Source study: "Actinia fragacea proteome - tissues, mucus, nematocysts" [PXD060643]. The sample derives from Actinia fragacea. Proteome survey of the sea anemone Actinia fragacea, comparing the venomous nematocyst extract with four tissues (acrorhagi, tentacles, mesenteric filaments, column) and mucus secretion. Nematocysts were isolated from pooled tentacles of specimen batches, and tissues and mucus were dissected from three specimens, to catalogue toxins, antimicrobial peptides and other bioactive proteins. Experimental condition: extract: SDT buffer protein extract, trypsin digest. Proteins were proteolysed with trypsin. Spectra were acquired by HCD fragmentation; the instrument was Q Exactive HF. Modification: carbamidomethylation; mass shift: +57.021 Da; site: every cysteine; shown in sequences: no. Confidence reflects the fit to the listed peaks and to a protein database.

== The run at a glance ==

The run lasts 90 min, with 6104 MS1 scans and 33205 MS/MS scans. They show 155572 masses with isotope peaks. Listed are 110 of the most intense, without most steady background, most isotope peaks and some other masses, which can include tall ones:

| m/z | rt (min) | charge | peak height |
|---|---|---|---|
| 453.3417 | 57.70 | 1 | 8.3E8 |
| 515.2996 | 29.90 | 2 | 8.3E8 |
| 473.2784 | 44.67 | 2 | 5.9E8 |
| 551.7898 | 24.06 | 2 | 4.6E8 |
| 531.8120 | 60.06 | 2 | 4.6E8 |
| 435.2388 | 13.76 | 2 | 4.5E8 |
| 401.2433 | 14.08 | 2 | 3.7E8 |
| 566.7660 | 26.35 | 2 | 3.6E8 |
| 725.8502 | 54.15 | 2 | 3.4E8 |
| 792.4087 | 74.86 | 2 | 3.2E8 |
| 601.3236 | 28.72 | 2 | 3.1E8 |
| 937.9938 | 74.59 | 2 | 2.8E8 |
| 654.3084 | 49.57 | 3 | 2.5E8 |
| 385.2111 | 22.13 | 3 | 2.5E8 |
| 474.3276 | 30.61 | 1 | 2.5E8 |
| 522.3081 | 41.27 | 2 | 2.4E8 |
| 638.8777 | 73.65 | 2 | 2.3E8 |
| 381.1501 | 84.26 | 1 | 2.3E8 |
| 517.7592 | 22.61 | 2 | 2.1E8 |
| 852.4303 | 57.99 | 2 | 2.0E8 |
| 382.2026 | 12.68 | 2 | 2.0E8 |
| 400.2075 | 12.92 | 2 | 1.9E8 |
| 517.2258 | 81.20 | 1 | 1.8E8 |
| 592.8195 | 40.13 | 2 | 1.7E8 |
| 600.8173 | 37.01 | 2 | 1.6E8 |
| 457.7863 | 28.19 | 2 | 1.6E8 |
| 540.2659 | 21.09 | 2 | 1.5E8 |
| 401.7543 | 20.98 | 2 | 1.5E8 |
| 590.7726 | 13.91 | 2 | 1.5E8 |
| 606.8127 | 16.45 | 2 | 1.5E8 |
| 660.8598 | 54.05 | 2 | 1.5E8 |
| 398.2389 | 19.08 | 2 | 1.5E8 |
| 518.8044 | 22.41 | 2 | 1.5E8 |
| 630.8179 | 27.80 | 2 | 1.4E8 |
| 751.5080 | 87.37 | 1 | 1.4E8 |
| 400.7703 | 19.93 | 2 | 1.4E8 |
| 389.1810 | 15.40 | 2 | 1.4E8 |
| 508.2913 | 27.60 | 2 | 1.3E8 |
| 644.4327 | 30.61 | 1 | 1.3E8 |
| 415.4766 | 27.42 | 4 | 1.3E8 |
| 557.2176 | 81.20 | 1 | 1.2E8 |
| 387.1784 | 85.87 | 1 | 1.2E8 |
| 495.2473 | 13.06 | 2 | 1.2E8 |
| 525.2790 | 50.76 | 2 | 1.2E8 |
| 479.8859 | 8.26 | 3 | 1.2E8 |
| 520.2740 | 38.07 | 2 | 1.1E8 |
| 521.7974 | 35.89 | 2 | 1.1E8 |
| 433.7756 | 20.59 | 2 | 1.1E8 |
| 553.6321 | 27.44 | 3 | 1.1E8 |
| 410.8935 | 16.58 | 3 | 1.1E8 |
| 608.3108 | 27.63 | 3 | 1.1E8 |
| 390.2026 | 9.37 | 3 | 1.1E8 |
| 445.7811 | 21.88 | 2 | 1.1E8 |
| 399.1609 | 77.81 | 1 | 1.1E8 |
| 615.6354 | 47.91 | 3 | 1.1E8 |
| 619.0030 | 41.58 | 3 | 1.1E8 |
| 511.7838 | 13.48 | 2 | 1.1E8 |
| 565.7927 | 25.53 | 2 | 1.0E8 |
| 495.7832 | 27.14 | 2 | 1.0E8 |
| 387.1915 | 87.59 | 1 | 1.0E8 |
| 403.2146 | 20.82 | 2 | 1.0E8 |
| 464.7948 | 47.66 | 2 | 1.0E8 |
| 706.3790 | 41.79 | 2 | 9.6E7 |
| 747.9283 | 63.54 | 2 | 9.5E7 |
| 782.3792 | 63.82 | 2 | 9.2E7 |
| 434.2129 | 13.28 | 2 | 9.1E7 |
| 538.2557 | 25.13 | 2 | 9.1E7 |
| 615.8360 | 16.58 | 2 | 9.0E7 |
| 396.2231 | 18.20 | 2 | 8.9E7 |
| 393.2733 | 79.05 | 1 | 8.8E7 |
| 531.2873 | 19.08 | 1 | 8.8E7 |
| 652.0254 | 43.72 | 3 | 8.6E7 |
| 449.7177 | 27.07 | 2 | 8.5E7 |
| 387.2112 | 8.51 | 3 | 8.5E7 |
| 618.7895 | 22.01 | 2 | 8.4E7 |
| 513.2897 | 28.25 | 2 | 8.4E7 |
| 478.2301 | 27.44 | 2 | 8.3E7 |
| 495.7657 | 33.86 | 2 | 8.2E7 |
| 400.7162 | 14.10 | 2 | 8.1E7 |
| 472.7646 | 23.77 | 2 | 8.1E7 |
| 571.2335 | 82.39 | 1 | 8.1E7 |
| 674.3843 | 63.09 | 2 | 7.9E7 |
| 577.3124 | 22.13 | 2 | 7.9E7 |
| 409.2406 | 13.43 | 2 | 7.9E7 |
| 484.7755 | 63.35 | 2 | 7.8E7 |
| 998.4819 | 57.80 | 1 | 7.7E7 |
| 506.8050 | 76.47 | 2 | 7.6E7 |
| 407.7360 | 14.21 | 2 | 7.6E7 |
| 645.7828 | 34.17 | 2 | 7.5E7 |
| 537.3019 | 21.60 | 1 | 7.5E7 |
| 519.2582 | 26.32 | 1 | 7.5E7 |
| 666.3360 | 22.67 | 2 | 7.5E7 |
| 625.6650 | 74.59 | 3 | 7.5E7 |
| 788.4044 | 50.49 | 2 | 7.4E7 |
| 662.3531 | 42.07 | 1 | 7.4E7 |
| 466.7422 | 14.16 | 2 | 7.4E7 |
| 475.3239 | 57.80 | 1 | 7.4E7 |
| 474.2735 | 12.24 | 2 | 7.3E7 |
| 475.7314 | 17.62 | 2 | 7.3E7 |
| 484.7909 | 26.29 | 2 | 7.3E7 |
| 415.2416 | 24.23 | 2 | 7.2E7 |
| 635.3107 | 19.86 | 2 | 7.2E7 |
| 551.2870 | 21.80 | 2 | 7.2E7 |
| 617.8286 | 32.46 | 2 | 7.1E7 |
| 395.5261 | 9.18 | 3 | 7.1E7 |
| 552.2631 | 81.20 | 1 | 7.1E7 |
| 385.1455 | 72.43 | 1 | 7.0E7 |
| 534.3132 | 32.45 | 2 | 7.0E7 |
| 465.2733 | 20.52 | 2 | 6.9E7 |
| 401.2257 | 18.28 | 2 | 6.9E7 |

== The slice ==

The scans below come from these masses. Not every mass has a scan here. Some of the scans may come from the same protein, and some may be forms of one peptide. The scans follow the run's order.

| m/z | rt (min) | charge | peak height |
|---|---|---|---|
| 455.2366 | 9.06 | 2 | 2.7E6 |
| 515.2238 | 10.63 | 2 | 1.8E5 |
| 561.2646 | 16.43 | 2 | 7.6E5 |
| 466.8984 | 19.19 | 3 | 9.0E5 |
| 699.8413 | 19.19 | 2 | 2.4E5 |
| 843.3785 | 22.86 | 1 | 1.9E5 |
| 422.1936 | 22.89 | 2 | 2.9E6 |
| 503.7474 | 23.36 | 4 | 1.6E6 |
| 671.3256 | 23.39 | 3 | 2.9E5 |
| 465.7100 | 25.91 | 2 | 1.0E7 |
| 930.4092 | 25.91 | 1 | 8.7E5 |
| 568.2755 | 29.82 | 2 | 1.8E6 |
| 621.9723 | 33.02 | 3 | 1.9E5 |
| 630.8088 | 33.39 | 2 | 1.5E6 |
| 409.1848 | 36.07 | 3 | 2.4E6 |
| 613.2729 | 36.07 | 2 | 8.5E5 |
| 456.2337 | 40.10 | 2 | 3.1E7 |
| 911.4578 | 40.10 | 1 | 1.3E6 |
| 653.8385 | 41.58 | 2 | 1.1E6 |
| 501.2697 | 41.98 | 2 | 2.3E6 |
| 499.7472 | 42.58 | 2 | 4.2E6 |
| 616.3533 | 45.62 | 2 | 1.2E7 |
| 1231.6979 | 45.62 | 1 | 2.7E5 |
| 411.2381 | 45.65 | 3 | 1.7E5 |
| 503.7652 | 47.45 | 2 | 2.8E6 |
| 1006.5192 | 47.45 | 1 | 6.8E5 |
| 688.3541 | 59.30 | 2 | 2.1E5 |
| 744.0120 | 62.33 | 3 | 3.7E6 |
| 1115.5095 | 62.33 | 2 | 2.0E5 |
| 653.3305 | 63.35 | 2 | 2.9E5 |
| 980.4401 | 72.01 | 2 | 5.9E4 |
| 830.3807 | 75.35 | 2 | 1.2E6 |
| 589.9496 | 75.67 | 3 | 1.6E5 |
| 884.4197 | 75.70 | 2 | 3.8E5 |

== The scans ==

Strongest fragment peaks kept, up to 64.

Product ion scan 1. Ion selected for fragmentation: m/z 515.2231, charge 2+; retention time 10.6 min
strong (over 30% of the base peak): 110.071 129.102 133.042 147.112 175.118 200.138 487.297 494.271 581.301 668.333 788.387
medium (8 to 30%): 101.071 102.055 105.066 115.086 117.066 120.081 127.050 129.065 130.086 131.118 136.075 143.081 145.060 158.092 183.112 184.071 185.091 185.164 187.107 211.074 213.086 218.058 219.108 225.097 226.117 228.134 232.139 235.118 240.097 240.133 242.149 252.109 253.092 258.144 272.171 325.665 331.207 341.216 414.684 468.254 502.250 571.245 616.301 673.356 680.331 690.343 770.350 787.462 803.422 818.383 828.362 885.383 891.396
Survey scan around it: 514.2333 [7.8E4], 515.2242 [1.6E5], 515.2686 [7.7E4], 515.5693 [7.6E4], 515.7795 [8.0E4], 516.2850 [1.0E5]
First choice: GSGCSSYVGR
How sure: 99%
Source protein: Metalloendopeptidase (LOC116306207, A0A6P8J3F8, Actinia tenebrosa)
Fragment matches:
- y_1, 175.118
- y_2, 232.139
- y_3, 331.207
- y_4, 494.271
- y_5, 581.301
- y_6, 668.333
- y_7, 828.362
- y_7++, 414.684
- y_8, 885.383
- b_2, 145.060
- y_1-NH3, 158.092
- y_6-H2O++, 325.665
- b_2-H2O, 127.050
- b_3-H2O, 184.071
- a_2, 117.066
- imm. C(cam), 133.042
- imm. Y, 136.075

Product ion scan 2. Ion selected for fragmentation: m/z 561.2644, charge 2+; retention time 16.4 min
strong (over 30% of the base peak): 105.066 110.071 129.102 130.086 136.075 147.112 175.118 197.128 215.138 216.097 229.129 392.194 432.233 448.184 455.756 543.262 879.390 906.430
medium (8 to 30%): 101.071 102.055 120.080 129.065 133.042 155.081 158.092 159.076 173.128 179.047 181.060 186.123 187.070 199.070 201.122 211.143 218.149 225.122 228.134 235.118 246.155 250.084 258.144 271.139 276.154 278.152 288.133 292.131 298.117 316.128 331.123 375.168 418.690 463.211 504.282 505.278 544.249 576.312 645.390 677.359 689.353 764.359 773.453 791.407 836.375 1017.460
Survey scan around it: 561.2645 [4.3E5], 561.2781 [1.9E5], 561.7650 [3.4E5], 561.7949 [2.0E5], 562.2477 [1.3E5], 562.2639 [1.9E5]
First choice: SQDNTALNMK
How sure: 99%
Source protein: Major antigen-like (LOC116302482, A0A6P8ILJ0, Actinia tenebrosa)
Fragment matches:
- y_1, 147.112
- y_2, 278.152
- y_3, 392.194
- y_4, 505.278
- y_5, 576.312
- y_6, 677.359
- y_7, 791.407
- y_8, 906.430
- b_2, 216.097
- b_3, 331.123
- y_1-H2O, 129.102
- y_1-NH3, 130.086
- y_3-NH3, 375.168
- y_9-NH3, 1017.460
- b_2-NH3, 199.070
- imm. Q, 101.071

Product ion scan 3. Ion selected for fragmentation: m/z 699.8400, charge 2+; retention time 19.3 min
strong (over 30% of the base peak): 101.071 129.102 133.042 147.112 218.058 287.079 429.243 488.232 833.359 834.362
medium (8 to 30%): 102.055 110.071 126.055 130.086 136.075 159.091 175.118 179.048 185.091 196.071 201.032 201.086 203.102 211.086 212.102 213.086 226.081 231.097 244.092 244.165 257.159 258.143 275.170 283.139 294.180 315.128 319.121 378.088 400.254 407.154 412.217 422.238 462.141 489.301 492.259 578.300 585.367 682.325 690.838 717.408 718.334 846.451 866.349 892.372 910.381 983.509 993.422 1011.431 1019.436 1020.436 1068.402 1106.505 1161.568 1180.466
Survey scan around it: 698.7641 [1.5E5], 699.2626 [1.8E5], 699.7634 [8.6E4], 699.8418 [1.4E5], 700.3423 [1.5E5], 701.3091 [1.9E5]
First choice: ENATHEIDTLQK
How sure: 90%
Source protein: Major antigen-like (LOC116302482, A0A6P8ILJ0, Actinia tenebrosa)
Fragment matches:
- y_1, 147.112
- y_2, 275.170
- y_4, 489.301
- y_6, 717.408
- y_7, 846.451
- y_8, 983.509
- y_8++, 492.259
- y_10++, 578.300
- b_2, 244.092
- b_3, 315.128
- b_8, 910.381
- b_9, 1011.431
- y_1-H2O, 129.102
- y_1-NH3, 130.086
- y_2-H2O, 257.159
- y_2-NH3, 258.143
- b_2-H2O, 226.081
- b_8-H2O, 892.372
- b_9-H2O, 993.422
- b_10-H2O, 1106.505
- a_1, 102.055
- parent-H2O++, 690.838
- imm. Q, 101.071
- imm. H, 110.071

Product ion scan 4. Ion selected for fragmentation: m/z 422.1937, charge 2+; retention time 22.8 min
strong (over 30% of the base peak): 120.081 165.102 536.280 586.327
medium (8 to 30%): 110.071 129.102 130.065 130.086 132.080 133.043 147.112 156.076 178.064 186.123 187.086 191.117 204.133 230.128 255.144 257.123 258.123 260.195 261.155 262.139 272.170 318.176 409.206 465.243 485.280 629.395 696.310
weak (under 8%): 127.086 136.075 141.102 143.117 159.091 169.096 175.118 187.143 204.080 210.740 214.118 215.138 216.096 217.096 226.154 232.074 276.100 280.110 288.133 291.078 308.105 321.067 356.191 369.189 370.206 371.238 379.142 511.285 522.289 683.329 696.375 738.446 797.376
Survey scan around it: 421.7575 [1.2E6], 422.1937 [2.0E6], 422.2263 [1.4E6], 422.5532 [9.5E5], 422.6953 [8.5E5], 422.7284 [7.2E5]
First choice: FCAFGGGK
How sure: 99%
Source protein: Tubulin polymerization-promoting protein family member 2-like (LOC116298759, A0A6P8I5G1, Actinia tenebrosa)
Fragment matches:
- y_1, 147.112
- y_2, 204.133
- y_3, 261.155
- y_4, 318.176
- y_5, 465.243
- y_6, 536.280
- y_7, 696.310
- b_2, 308.105
- b_3, 379.142
- y_1-H2O, 129.102
- y_1-NH3, 130.086
- y_2-H2O, 186.123
- a_2, 280.110
- imm. F, 120.081
- imm. C(cam), 133.043

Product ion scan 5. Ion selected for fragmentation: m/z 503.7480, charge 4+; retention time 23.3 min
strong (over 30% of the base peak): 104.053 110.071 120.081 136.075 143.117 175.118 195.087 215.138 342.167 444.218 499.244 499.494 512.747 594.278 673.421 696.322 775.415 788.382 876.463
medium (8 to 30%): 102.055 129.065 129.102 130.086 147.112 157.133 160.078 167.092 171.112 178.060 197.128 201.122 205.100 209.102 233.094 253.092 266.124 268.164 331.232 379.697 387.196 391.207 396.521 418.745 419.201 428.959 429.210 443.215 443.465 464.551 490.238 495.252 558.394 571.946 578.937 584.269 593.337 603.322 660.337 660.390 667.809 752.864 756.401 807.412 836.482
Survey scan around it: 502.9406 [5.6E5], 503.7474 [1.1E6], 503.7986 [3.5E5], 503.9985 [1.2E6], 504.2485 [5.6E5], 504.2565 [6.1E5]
First choice: EIGHALGFYHEQSRPDR
How sure: 99%
Source protein: Metalloendopeptidase (LOC116306207, A0A6P8J3F8, Actinia tenebrosa)
Fragment matches:
- y_1, 175.118
- y_3, 387.196
- y_6++, 379.697
- y_7++, 444.218
- y_8++, 512.747
- y_8+++, 342.167
- y_9++, 594.278
- y_9+++, 396.521
- y_10++, 667.809
- y_11++, 696.322
- y_11+++, 464.551
- y_12++, 752.864
- y_13++, 788.382
- y_14++++, 428.959
- y_15++++, 443.215
- b_4-H2O, 419.201
- b_5-H2O, 490.238
- b_6-H2O, 603.322
- b_7-H2O, 660.337
- b_8-H2O, 807.412
- a_1, 102.055
- a_2, 215.138
- parent-H2O++++, 499.244
- parent-NH3++++, 499.494
- internal IG-CO, 143.117
- internal GH-CO, 167.092
- internal IG, 171.112
- internal GH, 195.087
- internal HA, 209.102
- internal GHA, 266.124
- imm. H, 110.071
- imm. F, 120.081
- imm. Y, 136.075
- y_14++++ M+1, 429.210
- y_15++++ M+1, 443.465

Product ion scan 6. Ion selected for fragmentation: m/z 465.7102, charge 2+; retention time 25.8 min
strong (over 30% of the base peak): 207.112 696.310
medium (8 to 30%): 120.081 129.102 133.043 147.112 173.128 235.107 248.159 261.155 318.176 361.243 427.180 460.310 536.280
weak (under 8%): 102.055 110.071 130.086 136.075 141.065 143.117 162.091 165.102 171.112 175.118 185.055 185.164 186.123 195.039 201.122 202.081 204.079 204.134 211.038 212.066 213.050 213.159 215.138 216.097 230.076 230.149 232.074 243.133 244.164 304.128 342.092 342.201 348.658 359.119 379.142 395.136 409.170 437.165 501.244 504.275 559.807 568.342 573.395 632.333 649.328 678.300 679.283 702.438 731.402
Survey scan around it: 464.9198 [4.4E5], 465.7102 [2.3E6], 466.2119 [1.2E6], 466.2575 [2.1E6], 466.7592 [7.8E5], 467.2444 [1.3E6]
Compared with scan 4, this peptide measures about 87.03 Da heavier. Shared peaks include scan 4's y_1, y_2, y_3, y_4, y_6 and y_7. Shifted by that mass: scan 4's b_2 to 395.136 (b_3 here).
First choice: SFCAFGGGK
How sure: 99%
Source protein: Tubulin polymerization-promoting protein family member 2-like (LOC116298759, A0A6P8I5G1, Actinia tenebrosa)
Fragment matches:
- y_1, 147.112
- y_2, 204.134
- y_3, 261.155
- y_4, 318.176
- y_6, 536.280
- y_7, 696.310
- y_7++, 348.658
- b_2, 235.107
- b_3, 395.136
- y_1-H2O, 129.102
- y_1-NH3, 130.086
- y_2-H2O, 186.123
- y_7-NH3, 679.283
- a_2, 207.112
- internal CA-CO, 204.079
- internal CA, 232.074
- internal FCA, 379.142
- imm. F, 120.081
- imm. C(cam), 133.043

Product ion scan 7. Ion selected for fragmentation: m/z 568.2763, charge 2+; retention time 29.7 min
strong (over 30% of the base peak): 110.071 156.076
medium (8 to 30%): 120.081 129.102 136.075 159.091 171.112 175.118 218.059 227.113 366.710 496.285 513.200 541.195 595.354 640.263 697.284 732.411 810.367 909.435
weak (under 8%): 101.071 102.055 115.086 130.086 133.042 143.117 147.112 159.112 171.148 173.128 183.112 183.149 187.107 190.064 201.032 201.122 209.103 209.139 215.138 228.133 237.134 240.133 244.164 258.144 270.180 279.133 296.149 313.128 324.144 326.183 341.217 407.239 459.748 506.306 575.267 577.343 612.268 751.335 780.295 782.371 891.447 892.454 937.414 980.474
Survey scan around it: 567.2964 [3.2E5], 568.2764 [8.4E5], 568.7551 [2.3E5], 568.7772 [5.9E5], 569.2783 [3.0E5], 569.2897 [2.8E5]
First choice: GCWHVGIVAH
How sure: 99%
Source protein: Metalloendopeptidase (LOC116306207, A0A6P8J3F8, Actinia tenebrosa)
Fragment matches:
- y_1, 156.076
- y_2, 227.113
- y_3, 326.183
- y_5, 496.285
- y_6, 595.354
- y_7, 732.411
- y_7++, 366.710
- y_8++, 459.748
- b_2, 218.059
- b_4, 541.195
- b_5, 640.263
- b_6, 697.284
- b_7, 810.367
- b_8, 909.435
- b_9, 980.474
- y_2-H2O, 209.103
- a_2, 190.064
- a_4, 513.200
- a_5, 612.268
- a_7, 782.371
- internal GI-CO, 143.117
- internal GI, 171.112
- internal HV-CO, 209.139
- internal HV, 237.134
- internal VGI, 270.180
- internal WH-CO, 296.149
- internal WH, 324.144
- internal GIVA, 341.217
- internal HVGI, 407.239
- imm. H, 110.071
- imm. C(cam), 133.042
- imm. W, 159.091

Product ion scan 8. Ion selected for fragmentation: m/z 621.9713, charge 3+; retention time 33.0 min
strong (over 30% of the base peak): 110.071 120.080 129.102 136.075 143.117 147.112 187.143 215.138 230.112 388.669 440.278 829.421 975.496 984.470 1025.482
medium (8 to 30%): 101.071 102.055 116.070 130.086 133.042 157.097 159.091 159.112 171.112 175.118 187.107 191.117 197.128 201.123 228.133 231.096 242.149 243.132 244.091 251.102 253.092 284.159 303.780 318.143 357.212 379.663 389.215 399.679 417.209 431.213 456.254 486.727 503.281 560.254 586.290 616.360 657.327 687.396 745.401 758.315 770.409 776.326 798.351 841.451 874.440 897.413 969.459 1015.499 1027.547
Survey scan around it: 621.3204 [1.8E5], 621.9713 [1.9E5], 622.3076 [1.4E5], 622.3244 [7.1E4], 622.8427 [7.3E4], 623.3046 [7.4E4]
First choice: AVHDHESITEELEQVK
How sure: 99%
Source protein: Major antigen-like (LOC116302482, A0A6P8ILJ0, Actinia tenebrosa)
Fragment matches:
- y_1, 147.112
- y_4, 503.281
- y_5, 616.360
- y_6, 745.401
- y_7, 874.440
- y_8, 975.496
- b_2, 171.112
- b_5, 560.254
- b_7, 776.326
- b_7++, 388.669
- y_1-H2O, 129.102
- y_1-NH3, 130.086
- y_3-NH3, 357.212
- b_7-H2O, 758.315
- b_7-H2O++, 379.663
- b_9-H2O++, 486.727
- a_2, 143.117
- internal ESIT, 431.213
- imm. Q, 101.071
- imm. E, 102.055
- imm. H, 110.071

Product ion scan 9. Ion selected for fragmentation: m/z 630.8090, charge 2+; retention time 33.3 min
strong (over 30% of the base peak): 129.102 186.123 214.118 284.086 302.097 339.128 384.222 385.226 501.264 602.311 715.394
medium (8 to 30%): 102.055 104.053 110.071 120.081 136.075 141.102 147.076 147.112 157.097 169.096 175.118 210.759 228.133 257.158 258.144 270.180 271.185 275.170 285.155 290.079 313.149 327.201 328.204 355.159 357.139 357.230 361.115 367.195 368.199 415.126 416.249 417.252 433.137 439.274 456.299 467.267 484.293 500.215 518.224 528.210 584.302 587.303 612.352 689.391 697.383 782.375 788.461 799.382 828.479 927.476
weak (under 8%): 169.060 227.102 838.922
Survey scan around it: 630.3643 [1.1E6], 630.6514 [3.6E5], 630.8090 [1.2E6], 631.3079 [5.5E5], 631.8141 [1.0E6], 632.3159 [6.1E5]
First choice: EGDMLLTPEQK
How sure: 50%
Next best: EGDMILTPEQK (confidence 50%)
The I/L forms fit the peaks equally well.
Source protein: Metalloendopeptidase (LOC116306207, A0A6P8J3F8, Actinia tenebrosa)
Fragment matches, assuming the first:
- y_1, 147.112
- y_2, 275.170
- y_4, 501.264
- y_5, 602.311
- y_6, 715.394
- y_7, 828.479
- b_3, 302.097
- b_4, 433.137
- y_1-H2O, 129.102
- y_2-H2O, 257.158
- y_2-NH3, 258.144
- y_5-H2O, 584.302
- y_6-H2O, 697.383
- b_2-H2O, 169.060
- b_3-H2O, 284.086
- b_4-H2O, 415.126
- b_5-H2O, 528.210
- a_1, 102.055
- internal PEQ, 355.159
- imm. M, 104.053

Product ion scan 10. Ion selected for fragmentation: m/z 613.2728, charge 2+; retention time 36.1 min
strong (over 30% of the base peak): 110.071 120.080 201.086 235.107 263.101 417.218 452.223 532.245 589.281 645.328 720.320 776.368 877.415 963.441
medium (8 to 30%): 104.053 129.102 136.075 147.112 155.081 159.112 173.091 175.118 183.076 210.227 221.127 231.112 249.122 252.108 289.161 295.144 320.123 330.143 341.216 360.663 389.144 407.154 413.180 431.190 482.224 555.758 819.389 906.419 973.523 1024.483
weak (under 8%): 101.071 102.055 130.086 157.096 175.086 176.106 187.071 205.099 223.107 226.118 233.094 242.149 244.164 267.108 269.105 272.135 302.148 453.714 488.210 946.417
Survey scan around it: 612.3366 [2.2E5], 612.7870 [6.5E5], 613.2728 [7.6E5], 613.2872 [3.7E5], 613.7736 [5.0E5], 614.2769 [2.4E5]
First choice: DFGSVMHYGGR
How sure: 99%
Source protein: Metalloendopeptidase (LOC116306207, A0A6P8J3F8, Actinia tenebrosa)
Fragment matches:
- y_1, 175.118
- y_3, 289.161
- y_4, 452.223
- y_5, 589.281
- y_5++, 295.144
- y_6, 720.320
- y_6++, 360.663
- y_7, 819.389
- y_8, 906.419
- y_8++, 453.714
- y_9, 963.441
- y_9++, 482.224
- y_10++, 555.758
- b_2, 263.101
- b_3, 320.123
- b_4, 407.154
- y_3-NH3, 272.135
- y_9-NH3, 946.417
- b_4-H2O, 389.144
- b_5-H2O, 488.210
- a_2, 235.107
- internal MH, 269.105
- imm. M, 104.053
- imm. H, 110.071
- imm. F, 120.080
- imm. Y, 136.075

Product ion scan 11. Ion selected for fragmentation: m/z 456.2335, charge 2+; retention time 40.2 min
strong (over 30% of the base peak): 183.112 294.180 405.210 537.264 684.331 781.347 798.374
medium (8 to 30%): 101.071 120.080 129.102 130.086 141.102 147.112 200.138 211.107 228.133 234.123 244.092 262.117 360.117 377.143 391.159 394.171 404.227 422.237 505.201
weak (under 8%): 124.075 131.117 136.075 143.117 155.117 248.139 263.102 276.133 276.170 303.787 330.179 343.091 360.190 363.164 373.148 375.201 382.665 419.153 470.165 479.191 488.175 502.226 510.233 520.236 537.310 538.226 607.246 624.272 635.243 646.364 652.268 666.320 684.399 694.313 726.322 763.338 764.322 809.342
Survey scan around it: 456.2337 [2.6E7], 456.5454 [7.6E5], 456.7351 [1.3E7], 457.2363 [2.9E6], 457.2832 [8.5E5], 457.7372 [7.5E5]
First choice: INFDQFK
How sure: 99%
Source protein: Tubulin polymerization-promoting protein family member 2-like (LOC116298759, A0A6P8I5G1, Actinia tenebrosa)
Fragment matches:
- y_1, 147.112
- y_2, 294.180
- y_3, 422.237
- y_4, 537.264
- y_5, 684.331
- y_6, 798.374
- b_2, 228.133
- b_3, 375.201
- y_1-H2O, 129.102
- y_1-NH3, 130.086
- y_2-H2O, 276.170
- y_3-H2O, 404.227
- y_3-NH3, 405.210
- y_4-NH3, 520.236
- y_5-H2O, 666.320
- y_6-NH3, 781.347
- b_2-NH3, 211.107
- a_2, 200.138
- internal NF-CO, 234.123
- internal DQ, 244.092
- internal QF-CO, 248.139
- internal NF, 262.117
- internal FD, 263.102
- internal QF, 276.133
- internal NFD, 377.143
- internal FDQ, 391.159
- internal NFDQ, 505.201
- internal FDQF, 538.226
- imm. Q, 101.071
- imm. F, 120.080

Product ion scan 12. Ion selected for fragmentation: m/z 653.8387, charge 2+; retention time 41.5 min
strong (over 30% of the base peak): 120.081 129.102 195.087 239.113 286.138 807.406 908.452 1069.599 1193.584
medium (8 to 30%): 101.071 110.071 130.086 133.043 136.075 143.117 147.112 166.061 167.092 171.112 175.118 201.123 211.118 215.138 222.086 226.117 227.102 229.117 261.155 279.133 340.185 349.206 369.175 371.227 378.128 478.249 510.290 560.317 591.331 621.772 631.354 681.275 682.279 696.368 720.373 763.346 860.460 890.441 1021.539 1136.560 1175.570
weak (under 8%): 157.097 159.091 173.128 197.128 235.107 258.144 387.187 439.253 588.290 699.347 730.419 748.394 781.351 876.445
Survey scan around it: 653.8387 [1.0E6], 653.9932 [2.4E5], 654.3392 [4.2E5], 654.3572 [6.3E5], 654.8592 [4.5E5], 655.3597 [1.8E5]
First choice: IGDLTSELETTK
How sure: 99%
Source protein: Major antigen-like (LOC116302482, A0A6P8ILJ0, Actinia tenebrosa)
Fragment matches:
- y_1, 147.112
- y_3, 349.206
- y_4, 478.249
- y_5, 591.331
- y_6, 720.373
- y_7, 807.406
- y_8, 908.452
- y_9, 1021.539
- y_10, 1136.560
- y_11, 1193.584
- b_2, 171.112
- b_3, 286.138
- y_1-H2O, 129.102
- y_1-NH3, 130.086
- y_8-H2O, 890.441
- y_11-H2O, 1175.570
- y_11-H2O++, 588.290
- a_2, 143.117
- a_3, 258.144
- internal LT-H2O, 197.128
- internal DL-CO, 201.123
- internal LT, 215.138
- internal DL, 229.117
- internal GDLT, 387.187

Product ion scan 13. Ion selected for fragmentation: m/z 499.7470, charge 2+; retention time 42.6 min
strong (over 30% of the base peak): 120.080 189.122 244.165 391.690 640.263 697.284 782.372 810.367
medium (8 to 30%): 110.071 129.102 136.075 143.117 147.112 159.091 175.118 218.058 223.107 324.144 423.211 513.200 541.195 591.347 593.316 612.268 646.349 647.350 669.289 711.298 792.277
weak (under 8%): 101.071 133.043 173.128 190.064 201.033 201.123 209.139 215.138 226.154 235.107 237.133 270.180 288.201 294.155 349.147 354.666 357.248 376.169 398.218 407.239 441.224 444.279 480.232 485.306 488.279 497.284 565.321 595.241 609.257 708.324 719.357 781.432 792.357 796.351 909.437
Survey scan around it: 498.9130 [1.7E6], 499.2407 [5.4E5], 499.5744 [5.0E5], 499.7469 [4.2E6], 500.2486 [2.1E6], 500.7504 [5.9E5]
Compared with scan 7, this peptide measures about 137.06 Da lighter. The peaks in common include scan 7's b_2, b_4, b_5, b_6, b_7 and b_8. Moved by the same mass: scan 7's y_3 to 189.122 (y_2 here).
First choice: GCWHVGIVA
How sure: 99%
Source protein: Metalloendopeptidase (LOC116306207, A0A6P8J3F8, Actinia tenebrosa)
Fragment matches:
- y_2, 189.122
- y_7, 781.432
- b_2, 218.058
- b_4, 541.195
- b_5, 640.263
- b_6, 697.284
- b_6++, 349.147
- b_7, 810.367
- b_8, 909.437
- b_7-H2O, 792.357
- a_2, 190.064
- a_4, 513.200
- a_5, 612.268
- a_6, 669.289
- a_7, 782.372
- internal VGI, 270.180
- internal HVG, 294.155
- internal HVGI, 407.239
- internal WHV, 423.211
- internal WHVG, 480.232
- imm. H, 110.071
- imm. C(cam), 133.043
- imm. W, 159.091

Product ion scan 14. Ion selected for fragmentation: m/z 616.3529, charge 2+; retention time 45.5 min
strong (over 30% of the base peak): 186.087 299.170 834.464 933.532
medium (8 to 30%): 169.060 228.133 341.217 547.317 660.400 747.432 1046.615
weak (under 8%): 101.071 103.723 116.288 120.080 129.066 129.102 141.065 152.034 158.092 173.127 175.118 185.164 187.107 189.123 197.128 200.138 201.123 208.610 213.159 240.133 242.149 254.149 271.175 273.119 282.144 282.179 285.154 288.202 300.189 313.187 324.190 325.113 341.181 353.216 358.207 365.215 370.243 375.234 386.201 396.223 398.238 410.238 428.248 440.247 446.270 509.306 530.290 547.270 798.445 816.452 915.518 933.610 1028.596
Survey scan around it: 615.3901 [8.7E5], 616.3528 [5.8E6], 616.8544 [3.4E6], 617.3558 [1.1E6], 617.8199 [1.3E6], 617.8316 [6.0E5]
First choice: GNILSSLTASLR
How sure: 99%
Source protein: Titin homolog (LOC116294036, A0A6P8HXU4, Actinia tenebrosa)
Fragment matches:
- y_1, 175.118
- y_2, 288.202
- y_3, 375.234
- y_4, 446.270
- y_5, 547.317
- y_6, 660.400
- y_7, 747.432
- y_8, 834.464
- b_3, 285.154
- b_4, 398.238
- y_1-NH3, 158.092
- y_2-NH3, 271.175
- y_3-NH3, 358.207
- y_5-NH3, 530.290
- y_7-H2O++, 365.215
- y_8-H2O, 816.452
- a_4, 370.243
- internal NIL, 341.217
- internal NILS, 428.248

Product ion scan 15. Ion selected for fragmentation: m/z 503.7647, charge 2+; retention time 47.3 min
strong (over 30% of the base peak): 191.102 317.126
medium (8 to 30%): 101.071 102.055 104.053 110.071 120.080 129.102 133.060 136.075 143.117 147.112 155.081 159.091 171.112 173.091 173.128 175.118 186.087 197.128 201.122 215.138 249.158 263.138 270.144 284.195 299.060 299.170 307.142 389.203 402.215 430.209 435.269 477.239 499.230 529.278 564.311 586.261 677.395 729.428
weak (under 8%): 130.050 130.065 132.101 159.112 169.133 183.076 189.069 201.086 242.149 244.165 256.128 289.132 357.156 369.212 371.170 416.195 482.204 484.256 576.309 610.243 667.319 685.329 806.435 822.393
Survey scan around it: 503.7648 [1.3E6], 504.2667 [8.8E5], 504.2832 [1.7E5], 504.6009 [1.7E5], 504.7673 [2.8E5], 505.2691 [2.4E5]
First choice: EAELEFLR
How sure: 85%
Source protein: Major antigen-like (LOC116302482, A0A6P8ILJ0, Actinia tenebrosa)
Fragment matches:
- y_1, 175.118
- y_3, 435.269
- y_4, 564.311
- y_5, 677.395
- y_6, 806.435
- b_2, 201.086
- b_2-H2O, 183.076
- a_1, 102.055
- a_2, 173.091
- imm. F, 120.080

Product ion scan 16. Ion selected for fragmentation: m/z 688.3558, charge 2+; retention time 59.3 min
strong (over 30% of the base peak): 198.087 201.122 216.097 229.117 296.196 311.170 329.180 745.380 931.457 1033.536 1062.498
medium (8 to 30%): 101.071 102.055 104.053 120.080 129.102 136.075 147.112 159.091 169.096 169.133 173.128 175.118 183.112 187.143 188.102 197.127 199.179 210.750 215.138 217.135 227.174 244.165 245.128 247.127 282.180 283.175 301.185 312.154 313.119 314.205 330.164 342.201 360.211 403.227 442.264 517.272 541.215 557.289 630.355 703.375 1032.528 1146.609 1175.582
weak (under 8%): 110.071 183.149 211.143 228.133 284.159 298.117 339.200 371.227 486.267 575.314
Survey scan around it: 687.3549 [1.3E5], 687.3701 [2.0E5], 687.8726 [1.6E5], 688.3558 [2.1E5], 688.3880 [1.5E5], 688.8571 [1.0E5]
First choice: VTIMWDNIVER
How sure: 99%
Source protein: Metalloendopeptidase (LOC116306207, A0A6P8J3F8, Actinia tenebrosa)
Fragment matches:
- y_1, 175.118
- y_3, 403.227
- y_5, 630.355
- y_6, 745.380
- y_7, 931.457
- y_8, 1062.498
- y_9, 1175.582
- b_2, 201.122
- b_3, 314.205
- b_2-H2O, 183.112
- b_3-H2O, 296.196
- a_2, 173.128
- internal IVE, 342.201
- imm. E, 102.055
- imm. M, 104.053
- imm. W, 159.091

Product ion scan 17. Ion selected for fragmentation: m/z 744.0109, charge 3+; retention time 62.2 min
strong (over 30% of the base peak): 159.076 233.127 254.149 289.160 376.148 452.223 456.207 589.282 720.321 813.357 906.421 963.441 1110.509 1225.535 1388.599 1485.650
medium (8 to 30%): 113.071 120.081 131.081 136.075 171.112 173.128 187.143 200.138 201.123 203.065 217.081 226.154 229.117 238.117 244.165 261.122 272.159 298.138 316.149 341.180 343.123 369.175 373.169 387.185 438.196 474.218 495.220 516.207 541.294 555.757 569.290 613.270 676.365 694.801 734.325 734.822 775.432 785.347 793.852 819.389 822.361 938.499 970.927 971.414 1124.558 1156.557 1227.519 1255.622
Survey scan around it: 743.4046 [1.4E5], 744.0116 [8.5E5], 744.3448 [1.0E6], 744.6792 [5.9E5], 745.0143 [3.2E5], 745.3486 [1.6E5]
Compared with scan 10, the neutral mass is about 1004.48 Da heavier. Shared peaks include that scan's y_3, y_4, y_5, y_6, y_7, y_8, y_9 and y_10++.
First choice: GTIDSLGTPYDFGSVMHYGGR
How sure: 99%
Source protein: Metalloendopeptidase (LOC116306207, A0A6P8J3F8, Actinia tenebrosa)
Fragment matches:
- y_3, 289.160
- y_4, 452.223
- y_5, 589.282
- y_6, 720.321
- y_7, 819.389
- y_8, 906.421
- y_9, 963.441
- y_10, 1110.509
- y_10++, 555.757
- y_11, 1225.535
- y_11++, 613.270
- y_12, 1388.599
- y_12++, 694.801
- y_13, 1485.650
- y_14++, 793.852
- y_15++, 822.361
- b_2, 159.076
- b_3, 272.159
- b_4, 387.185
- b_5, 474.218
- y_13-H2O++, 734.325
- y_13-NH3++, 734.822
- y_15-H2O++, 813.357
- y_18-H2O++, 970.927
- y_18-NH3++, 971.414
- b_3-H2O, 254.149
- b_4-H2O, 369.175
- b_5-H2O, 456.207
- b_6-H2O, 569.290
- a_2, 131.081
- a_3, 244.165
- internal LG, 171.112
- internal SL-CO, 173.128
- internal SL, 201.123
- internal DS, 203.065
- internal ID, 229.117
- internal PY-CO, 233.127
- internal PY, 261.122
- internal IDS-H2O, 298.138
- internal IDS, 316.149
- internal DSLG, 373.169
- internal PYD, 376.148
- imm. F, 120.081
- imm. Y, 136.075

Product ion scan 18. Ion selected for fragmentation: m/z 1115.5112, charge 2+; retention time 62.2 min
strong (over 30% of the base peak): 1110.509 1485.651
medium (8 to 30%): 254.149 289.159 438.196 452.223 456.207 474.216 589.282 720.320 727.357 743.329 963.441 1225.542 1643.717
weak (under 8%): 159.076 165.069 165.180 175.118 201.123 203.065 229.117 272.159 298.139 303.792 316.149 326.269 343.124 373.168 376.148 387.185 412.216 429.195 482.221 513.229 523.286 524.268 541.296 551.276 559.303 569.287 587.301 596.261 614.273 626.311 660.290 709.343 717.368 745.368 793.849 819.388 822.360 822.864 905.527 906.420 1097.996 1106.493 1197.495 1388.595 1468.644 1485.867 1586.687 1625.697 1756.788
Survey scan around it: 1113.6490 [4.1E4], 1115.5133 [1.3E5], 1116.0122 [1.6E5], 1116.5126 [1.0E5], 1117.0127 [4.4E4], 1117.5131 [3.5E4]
Same neutral mass as scan 17, at another charge and at about the same time. The peaks in common include scan 17's y_8, y_9, y_10, y_11, y_12, y_13, y_14++ and y_15++.
First choice: GTIDSLGTPYDFGSVMHYGGR
How sure: 99%
Source protein: Metalloendopeptidase (LOC116306207, A0A6P8J3F8, Actinia tenebrosa)
Fragment matches:
- y_1, 175.118
- y_3, 289.159
- y_4, 452.223
- y_5, 589.282
- y_6, 720.320
- y_7, 819.388
- y_8, 906.420
- y_9, 963.441
- y_10, 1110.509
- y_11, 1225.542
- y_12, 1388.595
- y_13, 1485.651
- y_13++, 743.329
- y_14, 1586.687
- y_14++, 793.849
- y_15, 1643.717
- y_15++, 822.360
- y_16, 1756.788
- b_2, 159.076
- b_3, 272.159
- b_4, 387.185
- b_5, 474.216
- b_6, 587.301
- b_8, 745.368
- y_15-H2O, 1625.697
- b_3-H2O, 254.149
- b_5-H2O, 456.207
- b_6-H2O, 569.287
- b_7-H2O, 626.311
- b_8-H2O, 727.357
- a_6, 559.303
- internal SL, 201.123
- internal DS, 203.065
- internal ID, 229.117
- internal IDS-H2O, 298.139
- internal IDS, 316.149
- internal DSLG, 373.168
- internal PYD, 376.148
- y_15++ M+1, 822.864

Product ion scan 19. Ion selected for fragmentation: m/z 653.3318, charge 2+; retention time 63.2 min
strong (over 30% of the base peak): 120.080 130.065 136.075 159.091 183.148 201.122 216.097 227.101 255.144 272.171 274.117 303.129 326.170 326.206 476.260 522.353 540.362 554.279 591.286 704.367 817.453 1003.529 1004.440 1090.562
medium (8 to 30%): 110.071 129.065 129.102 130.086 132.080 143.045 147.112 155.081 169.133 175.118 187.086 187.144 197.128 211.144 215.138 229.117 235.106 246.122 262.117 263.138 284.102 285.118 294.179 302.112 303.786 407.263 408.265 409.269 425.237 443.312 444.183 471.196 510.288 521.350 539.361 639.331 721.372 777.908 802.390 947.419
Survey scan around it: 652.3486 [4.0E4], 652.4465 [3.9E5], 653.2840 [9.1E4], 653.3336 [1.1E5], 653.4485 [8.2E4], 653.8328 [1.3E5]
First choice: TNSWLLDGFPR
How sure: 99%
Source protein: GTP:AMP phosphotransferase, mitochondrial (LOC116287965, A0A6P8H2C1, Actinia tenebrosa)
Fragment matches:
- y_1, 175.118
- y_2, 272.171
- y_4, 476.260
- y_5, 591.286
- y_6, 704.367
- y_7, 817.453
- y_8, 1003.529
- y_9, 1090.562
- b_2, 216.097
- b_3, 303.129
- y_2-NH3, 255.144
- b_3-H2O, 285.118
- b_4-H2O, 471.196
- imm. F, 120.080
- imm. W, 159.091

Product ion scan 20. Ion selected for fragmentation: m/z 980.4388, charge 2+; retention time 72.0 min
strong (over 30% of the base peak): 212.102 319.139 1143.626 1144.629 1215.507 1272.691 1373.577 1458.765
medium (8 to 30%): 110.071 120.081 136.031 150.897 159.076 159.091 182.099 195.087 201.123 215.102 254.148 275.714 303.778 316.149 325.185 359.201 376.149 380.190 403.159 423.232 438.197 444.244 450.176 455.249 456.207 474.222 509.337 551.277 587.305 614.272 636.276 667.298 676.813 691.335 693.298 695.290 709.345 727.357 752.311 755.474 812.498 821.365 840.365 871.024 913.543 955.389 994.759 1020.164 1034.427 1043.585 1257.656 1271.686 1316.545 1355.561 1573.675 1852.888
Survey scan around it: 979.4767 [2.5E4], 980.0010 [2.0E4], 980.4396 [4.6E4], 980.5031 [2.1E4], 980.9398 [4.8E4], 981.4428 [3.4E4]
Against scan 18, the neutral mass is about 270.14 Da lighter. Recurring here: that scan's b_2, b_5 and b_6. Shifted by that mass: scan 18's y_5 to 319.139 (y_2 here), y_6 to 450.176 (y_3 here), y_8 to 636.276 (y_5 here), y_9 to 693.298 (y_6 here), y_10 to 840.365 (y_7 here).
First choice: GTIDSLGTPYDFGSVMHY
How sure: 99%
Source protein: Metalloendopeptidase (LOC116306207, A0A6P8J3F8, Actinia tenebrosa)
Fragment matches:
- y_2, 319.139
- y_3, 450.176
- y_5, 636.276
- y_6, 693.298
- y_7, 840.365
- y_8, 955.389
- y_10, 1215.507
- y_11, 1316.545
- y_12, 1373.577
- y_14, 1573.675
- b_2, 159.076
- b_5, 474.222
- b_6, 587.305
- y_12-H2O, 1355.561
- b_3-H2O, 254.148
- b_5-H2O, 456.207
- b_8-H2O, 727.357
- internal SL, 201.123
- internal IDS, 316.149
- internal PYD, 376.149
- imm. H, 110.071
- imm. F, 120.081

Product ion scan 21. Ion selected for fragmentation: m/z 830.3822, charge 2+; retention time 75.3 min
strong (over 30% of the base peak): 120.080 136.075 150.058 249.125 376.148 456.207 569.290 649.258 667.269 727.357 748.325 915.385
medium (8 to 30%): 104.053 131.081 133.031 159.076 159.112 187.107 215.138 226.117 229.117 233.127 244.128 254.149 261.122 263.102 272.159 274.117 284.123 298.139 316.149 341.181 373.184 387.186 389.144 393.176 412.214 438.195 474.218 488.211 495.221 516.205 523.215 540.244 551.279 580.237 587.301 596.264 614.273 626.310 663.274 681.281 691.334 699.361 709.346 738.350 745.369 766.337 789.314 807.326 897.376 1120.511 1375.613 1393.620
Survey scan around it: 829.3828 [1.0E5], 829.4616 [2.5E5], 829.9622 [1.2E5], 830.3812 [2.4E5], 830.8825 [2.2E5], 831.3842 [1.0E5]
Compared with scan 20, the neutral mass is about 300.11 Da lighter. Recurring here: that scan's b_2, b_5 and b_6. Shifted by that mass: scan 20's y_3 to 150.058 (y_1 here), y_6 to 393.176 (y_4 here), y_7 to 540.244 (y_5 here), y_10 to 915.385 (y_8 here).
First choice: GTIDSLGTPYDFGSVM
How sure: 99%
Source protein: Metalloendopeptidase (LOC116306207, A0A6P8J3F8, Actinia tenebrosa)
Fragment matches:
- y_1, 150.058
- y_2, 249.125
- y_4, 393.176
- y_5, 540.244
- y_8, 915.385
- b_2, 159.076
- b_3, 272.159
- b_4, 387.186
- b_5, 474.218
- b_6, 587.301
- b_8, 745.369
- b_11, 1120.511
- y_8-H2O, 897.376
- b_3-H2O, 254.149
- b_5-H2O, 456.207
- b_6-H2O, 569.290
- b_7-H2O, 626.310
- b_8-H2O, 727.357
- b_14-H2O, 1393.620
- a_2, 131.081
- internal SV-CO, 159.112
- internal SV, 187.107
- internal TI, 215.138
- internal GSV-H2O, 226.117
- internal ID, 229.117
- internal PY-CO, 233.127
- internal GSV, 244.128
- internal PY, 261.122
- internal DF, 263.102
- internal IDS-H2O, 298.139
- internal IDS, 316.149
- internal PYD, 376.148
- internal PYDF, 523.215
- internal PYDFG, 580.237
- internal PYDFGS, 667.269
- imm. M, 104.053
- imm. F, 120.080
- imm. Y, 136.075

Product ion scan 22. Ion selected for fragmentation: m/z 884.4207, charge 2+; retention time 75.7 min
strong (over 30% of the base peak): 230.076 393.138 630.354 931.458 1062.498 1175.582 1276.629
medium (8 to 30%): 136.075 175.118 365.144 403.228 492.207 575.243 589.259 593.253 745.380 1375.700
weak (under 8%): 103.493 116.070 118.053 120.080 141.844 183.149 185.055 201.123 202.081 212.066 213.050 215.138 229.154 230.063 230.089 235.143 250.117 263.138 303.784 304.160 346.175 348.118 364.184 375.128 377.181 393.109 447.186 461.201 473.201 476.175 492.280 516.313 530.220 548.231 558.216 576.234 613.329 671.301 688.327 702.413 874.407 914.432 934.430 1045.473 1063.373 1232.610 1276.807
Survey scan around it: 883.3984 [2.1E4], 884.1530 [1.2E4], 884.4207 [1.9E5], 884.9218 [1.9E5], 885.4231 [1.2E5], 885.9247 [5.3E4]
Against scan 16, this peptide measures about 392.13 Da heavier. The peaks in common include that scan's y_1, y_3, y_5, y_6, y_7, y_8 and y_9. Moved by the same mass: that scan's b_2 to 593.253 (b_5 here).
First choice: DNYVTIMWDNIVER
How sure: 99%
Source protein: Metalloendopeptidase (LOC116306207, A0A6P8J3F8, Actinia tenebrosa)
Fragment matches:
- y_1, 175.118
- y_2, 304.160
- y_3, 403.228
- y_4, 516.313
- y_5, 630.354
- y_6, 745.380
- y_7, 931.458
- y_8, 1062.498
- y_9, 1175.582
- y_10, 1276.629
- y_11, 1375.700
- b_2, 230.076
- b_3, 393.138
- b_4, 492.207
- b_5, 593.253
- y_5-NH3, 613.329
- y_7-NH3, 914.432
- y_8-NH3, 1045.473
- b_2-H2O, 212.066
- b_2-NH3, 213.050
- b_3-H2O, 375.128
- b_5-H2O, 575.243
- b_6-H2O, 688.327
- a_2, 202.081
- a_3, 365.144
- internal VT, 201.123
- internal TI, 215.138
- internal YV-CO, 235.143
- internal YV, 263.138
- internal TIM, 346.175
- internal YVT, 364.184
- internal NYV, 377.181
- imm. Y, 136.075

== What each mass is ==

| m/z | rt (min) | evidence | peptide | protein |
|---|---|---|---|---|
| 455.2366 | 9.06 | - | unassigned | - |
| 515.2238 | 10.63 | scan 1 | GSGCSSYVGR | Metalloendopeptidase (A0A6P8J3F8) |
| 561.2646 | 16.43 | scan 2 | SQDNTALNMK | Major antigen-like (A0A6P8ILJ0) |
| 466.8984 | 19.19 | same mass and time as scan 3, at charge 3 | ENATHEIDTLQK | Major antigen-like (A0A6P8ILJ0) |
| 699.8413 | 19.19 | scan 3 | ENATHEIDTLQK | Major antigen-like (A0A6P8ILJ0) |
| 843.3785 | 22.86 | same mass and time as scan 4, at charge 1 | FCAFGGGK | Tubulin polymerization-promoting protein family member 2-like (A0A6P8I5G1) |
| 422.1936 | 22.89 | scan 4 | FCAFGGGK | Tubulin polymerization-promoting protein family member 2-like (A0A6P8I5G1) |
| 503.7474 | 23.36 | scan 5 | EIGHALGFYHEQSRPDR | Metalloendopeptidase (A0A6P8J3F8) |
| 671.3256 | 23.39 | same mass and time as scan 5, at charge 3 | EIGHALGFYHEQSRPDR | Metalloendopeptidase (A0A6P8J3F8) |
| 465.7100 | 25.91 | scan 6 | SFCAFGGGK | Tubulin polymerization-promoting protein family member 2-like (A0A6P8I5G1) |
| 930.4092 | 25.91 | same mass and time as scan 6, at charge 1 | SFCAFGGGK | Tubulin polymerization-promoting protein family member 2-like (A0A6P8I5G1) |
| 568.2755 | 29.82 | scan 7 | GCWHVGIVAH | Metalloendopeptidase (A0A6P8J3F8) |
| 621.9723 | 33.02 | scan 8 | AVHDHESITEELEQVK | Major antigen-like (A0A6P8ILJ0) |
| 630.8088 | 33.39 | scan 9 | EGDMLLTPEQK (I or L uncertain) | Metalloendopeptidase (A0A6P8J3F8) |
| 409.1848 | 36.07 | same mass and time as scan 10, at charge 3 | DFGSVMHYGGR | Metalloendopeptidase (A0A6P8J3F8) |
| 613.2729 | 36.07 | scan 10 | DFGSVMHYGGR | Metalloendopeptidase (A0A6P8J3F8) |
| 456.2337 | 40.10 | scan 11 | INFDQFK | Tubulin polymerization-promoting protein family member 2-like (A0A6P8I5G1) |
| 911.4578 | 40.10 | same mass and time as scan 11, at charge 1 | INFDQFK | Tubulin polymerization-promoting protein family member 2-like (A0A6P8I5G1) |
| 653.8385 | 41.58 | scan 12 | IGDLTSELETTK | Major antigen-like (A0A6P8ILJ0) |
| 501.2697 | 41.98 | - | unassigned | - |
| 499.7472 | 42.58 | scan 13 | GCWHVGIVA | Metalloendopeptidase (A0A6P8J3F8) |
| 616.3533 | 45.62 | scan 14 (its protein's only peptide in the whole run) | GNILSSLTASLR | Titin homolog (A0A6P8HXU4) (rests on one peptide) |
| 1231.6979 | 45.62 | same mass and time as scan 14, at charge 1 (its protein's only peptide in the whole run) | GNILSSLTASLR | Titin homolog (A0A6P8HXU4) (rests on one peptide) |
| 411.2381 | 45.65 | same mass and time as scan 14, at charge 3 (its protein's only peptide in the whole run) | GNILSSLTASLR | Titin homolog (A0A6P8HXU4) (rests on one peptide) |
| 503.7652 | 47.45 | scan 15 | EAELEFLR | Major antigen-like (A0A6P8ILJ0) |
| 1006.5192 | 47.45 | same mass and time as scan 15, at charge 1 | EAELEFLR | Major antigen-like (A0A6P8ILJ0) |
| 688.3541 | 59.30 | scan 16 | VTIMWDNIVER | Metalloendopeptidase (A0A6P8J3F8) |
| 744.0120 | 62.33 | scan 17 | GTIDSLGTPYDFGSVMHYGGR | Metalloendopeptidase (A0A6P8J3F8) |
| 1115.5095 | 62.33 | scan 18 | GTIDSLGTPYDFGSVMHYGGR | Metalloendopeptidase (A0A6P8J3F8) |
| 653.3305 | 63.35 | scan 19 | TNSWLLDGFPR | GTP:AMP phosphotransferase, mitochondrial (A0A6P8H2C1) |
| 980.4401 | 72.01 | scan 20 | GTIDSLGTPYDFGSVMHY | Metalloendopeptidase (A0A6P8J3F8) |
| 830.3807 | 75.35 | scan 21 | GTIDSLGTPYDFGSVM | Metalloendopeptidase (A0A6P8J3F8) |
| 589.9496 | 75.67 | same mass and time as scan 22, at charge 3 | DNYVTIMWDNIVER | Metalloendopeptidase (A0A6P8J3F8) |
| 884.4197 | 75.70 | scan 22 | DNYVTIMWDNIVER | Metalloendopeptidase (A0A6P8J3F8) |

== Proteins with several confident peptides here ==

- Scans 1, 5, 7, 9, 10, 13, 16, 17, 18, 20, 21 and 22: 11 peptides of Metalloendopeptidase (LOC116306207, A0A6P8J3F8, Actinia tenebrosa). These scans cover residues 29-39, 115-124, 136-176 and 187-207 of its 298 residues.
- Scans 2, 3, 8, 12 and 15: 5 peptides of Major antigen-like (LOC116302482, A0A6P8ILJ0, Actinia tenebrosa). These scans cover residues 342-349, 422-433, 715-726, 1659-1674 and 1907-1916 of its 3603 residues.
- Scans 4, 6 and 11: 3 peptides of Tubulin polymerization-promoting protein family member 2-like (LOC116298759, A0A6P8I5G1, Actinia tenebrosa). These scans cover residues 12-20 and 67-73 of its 171 residues.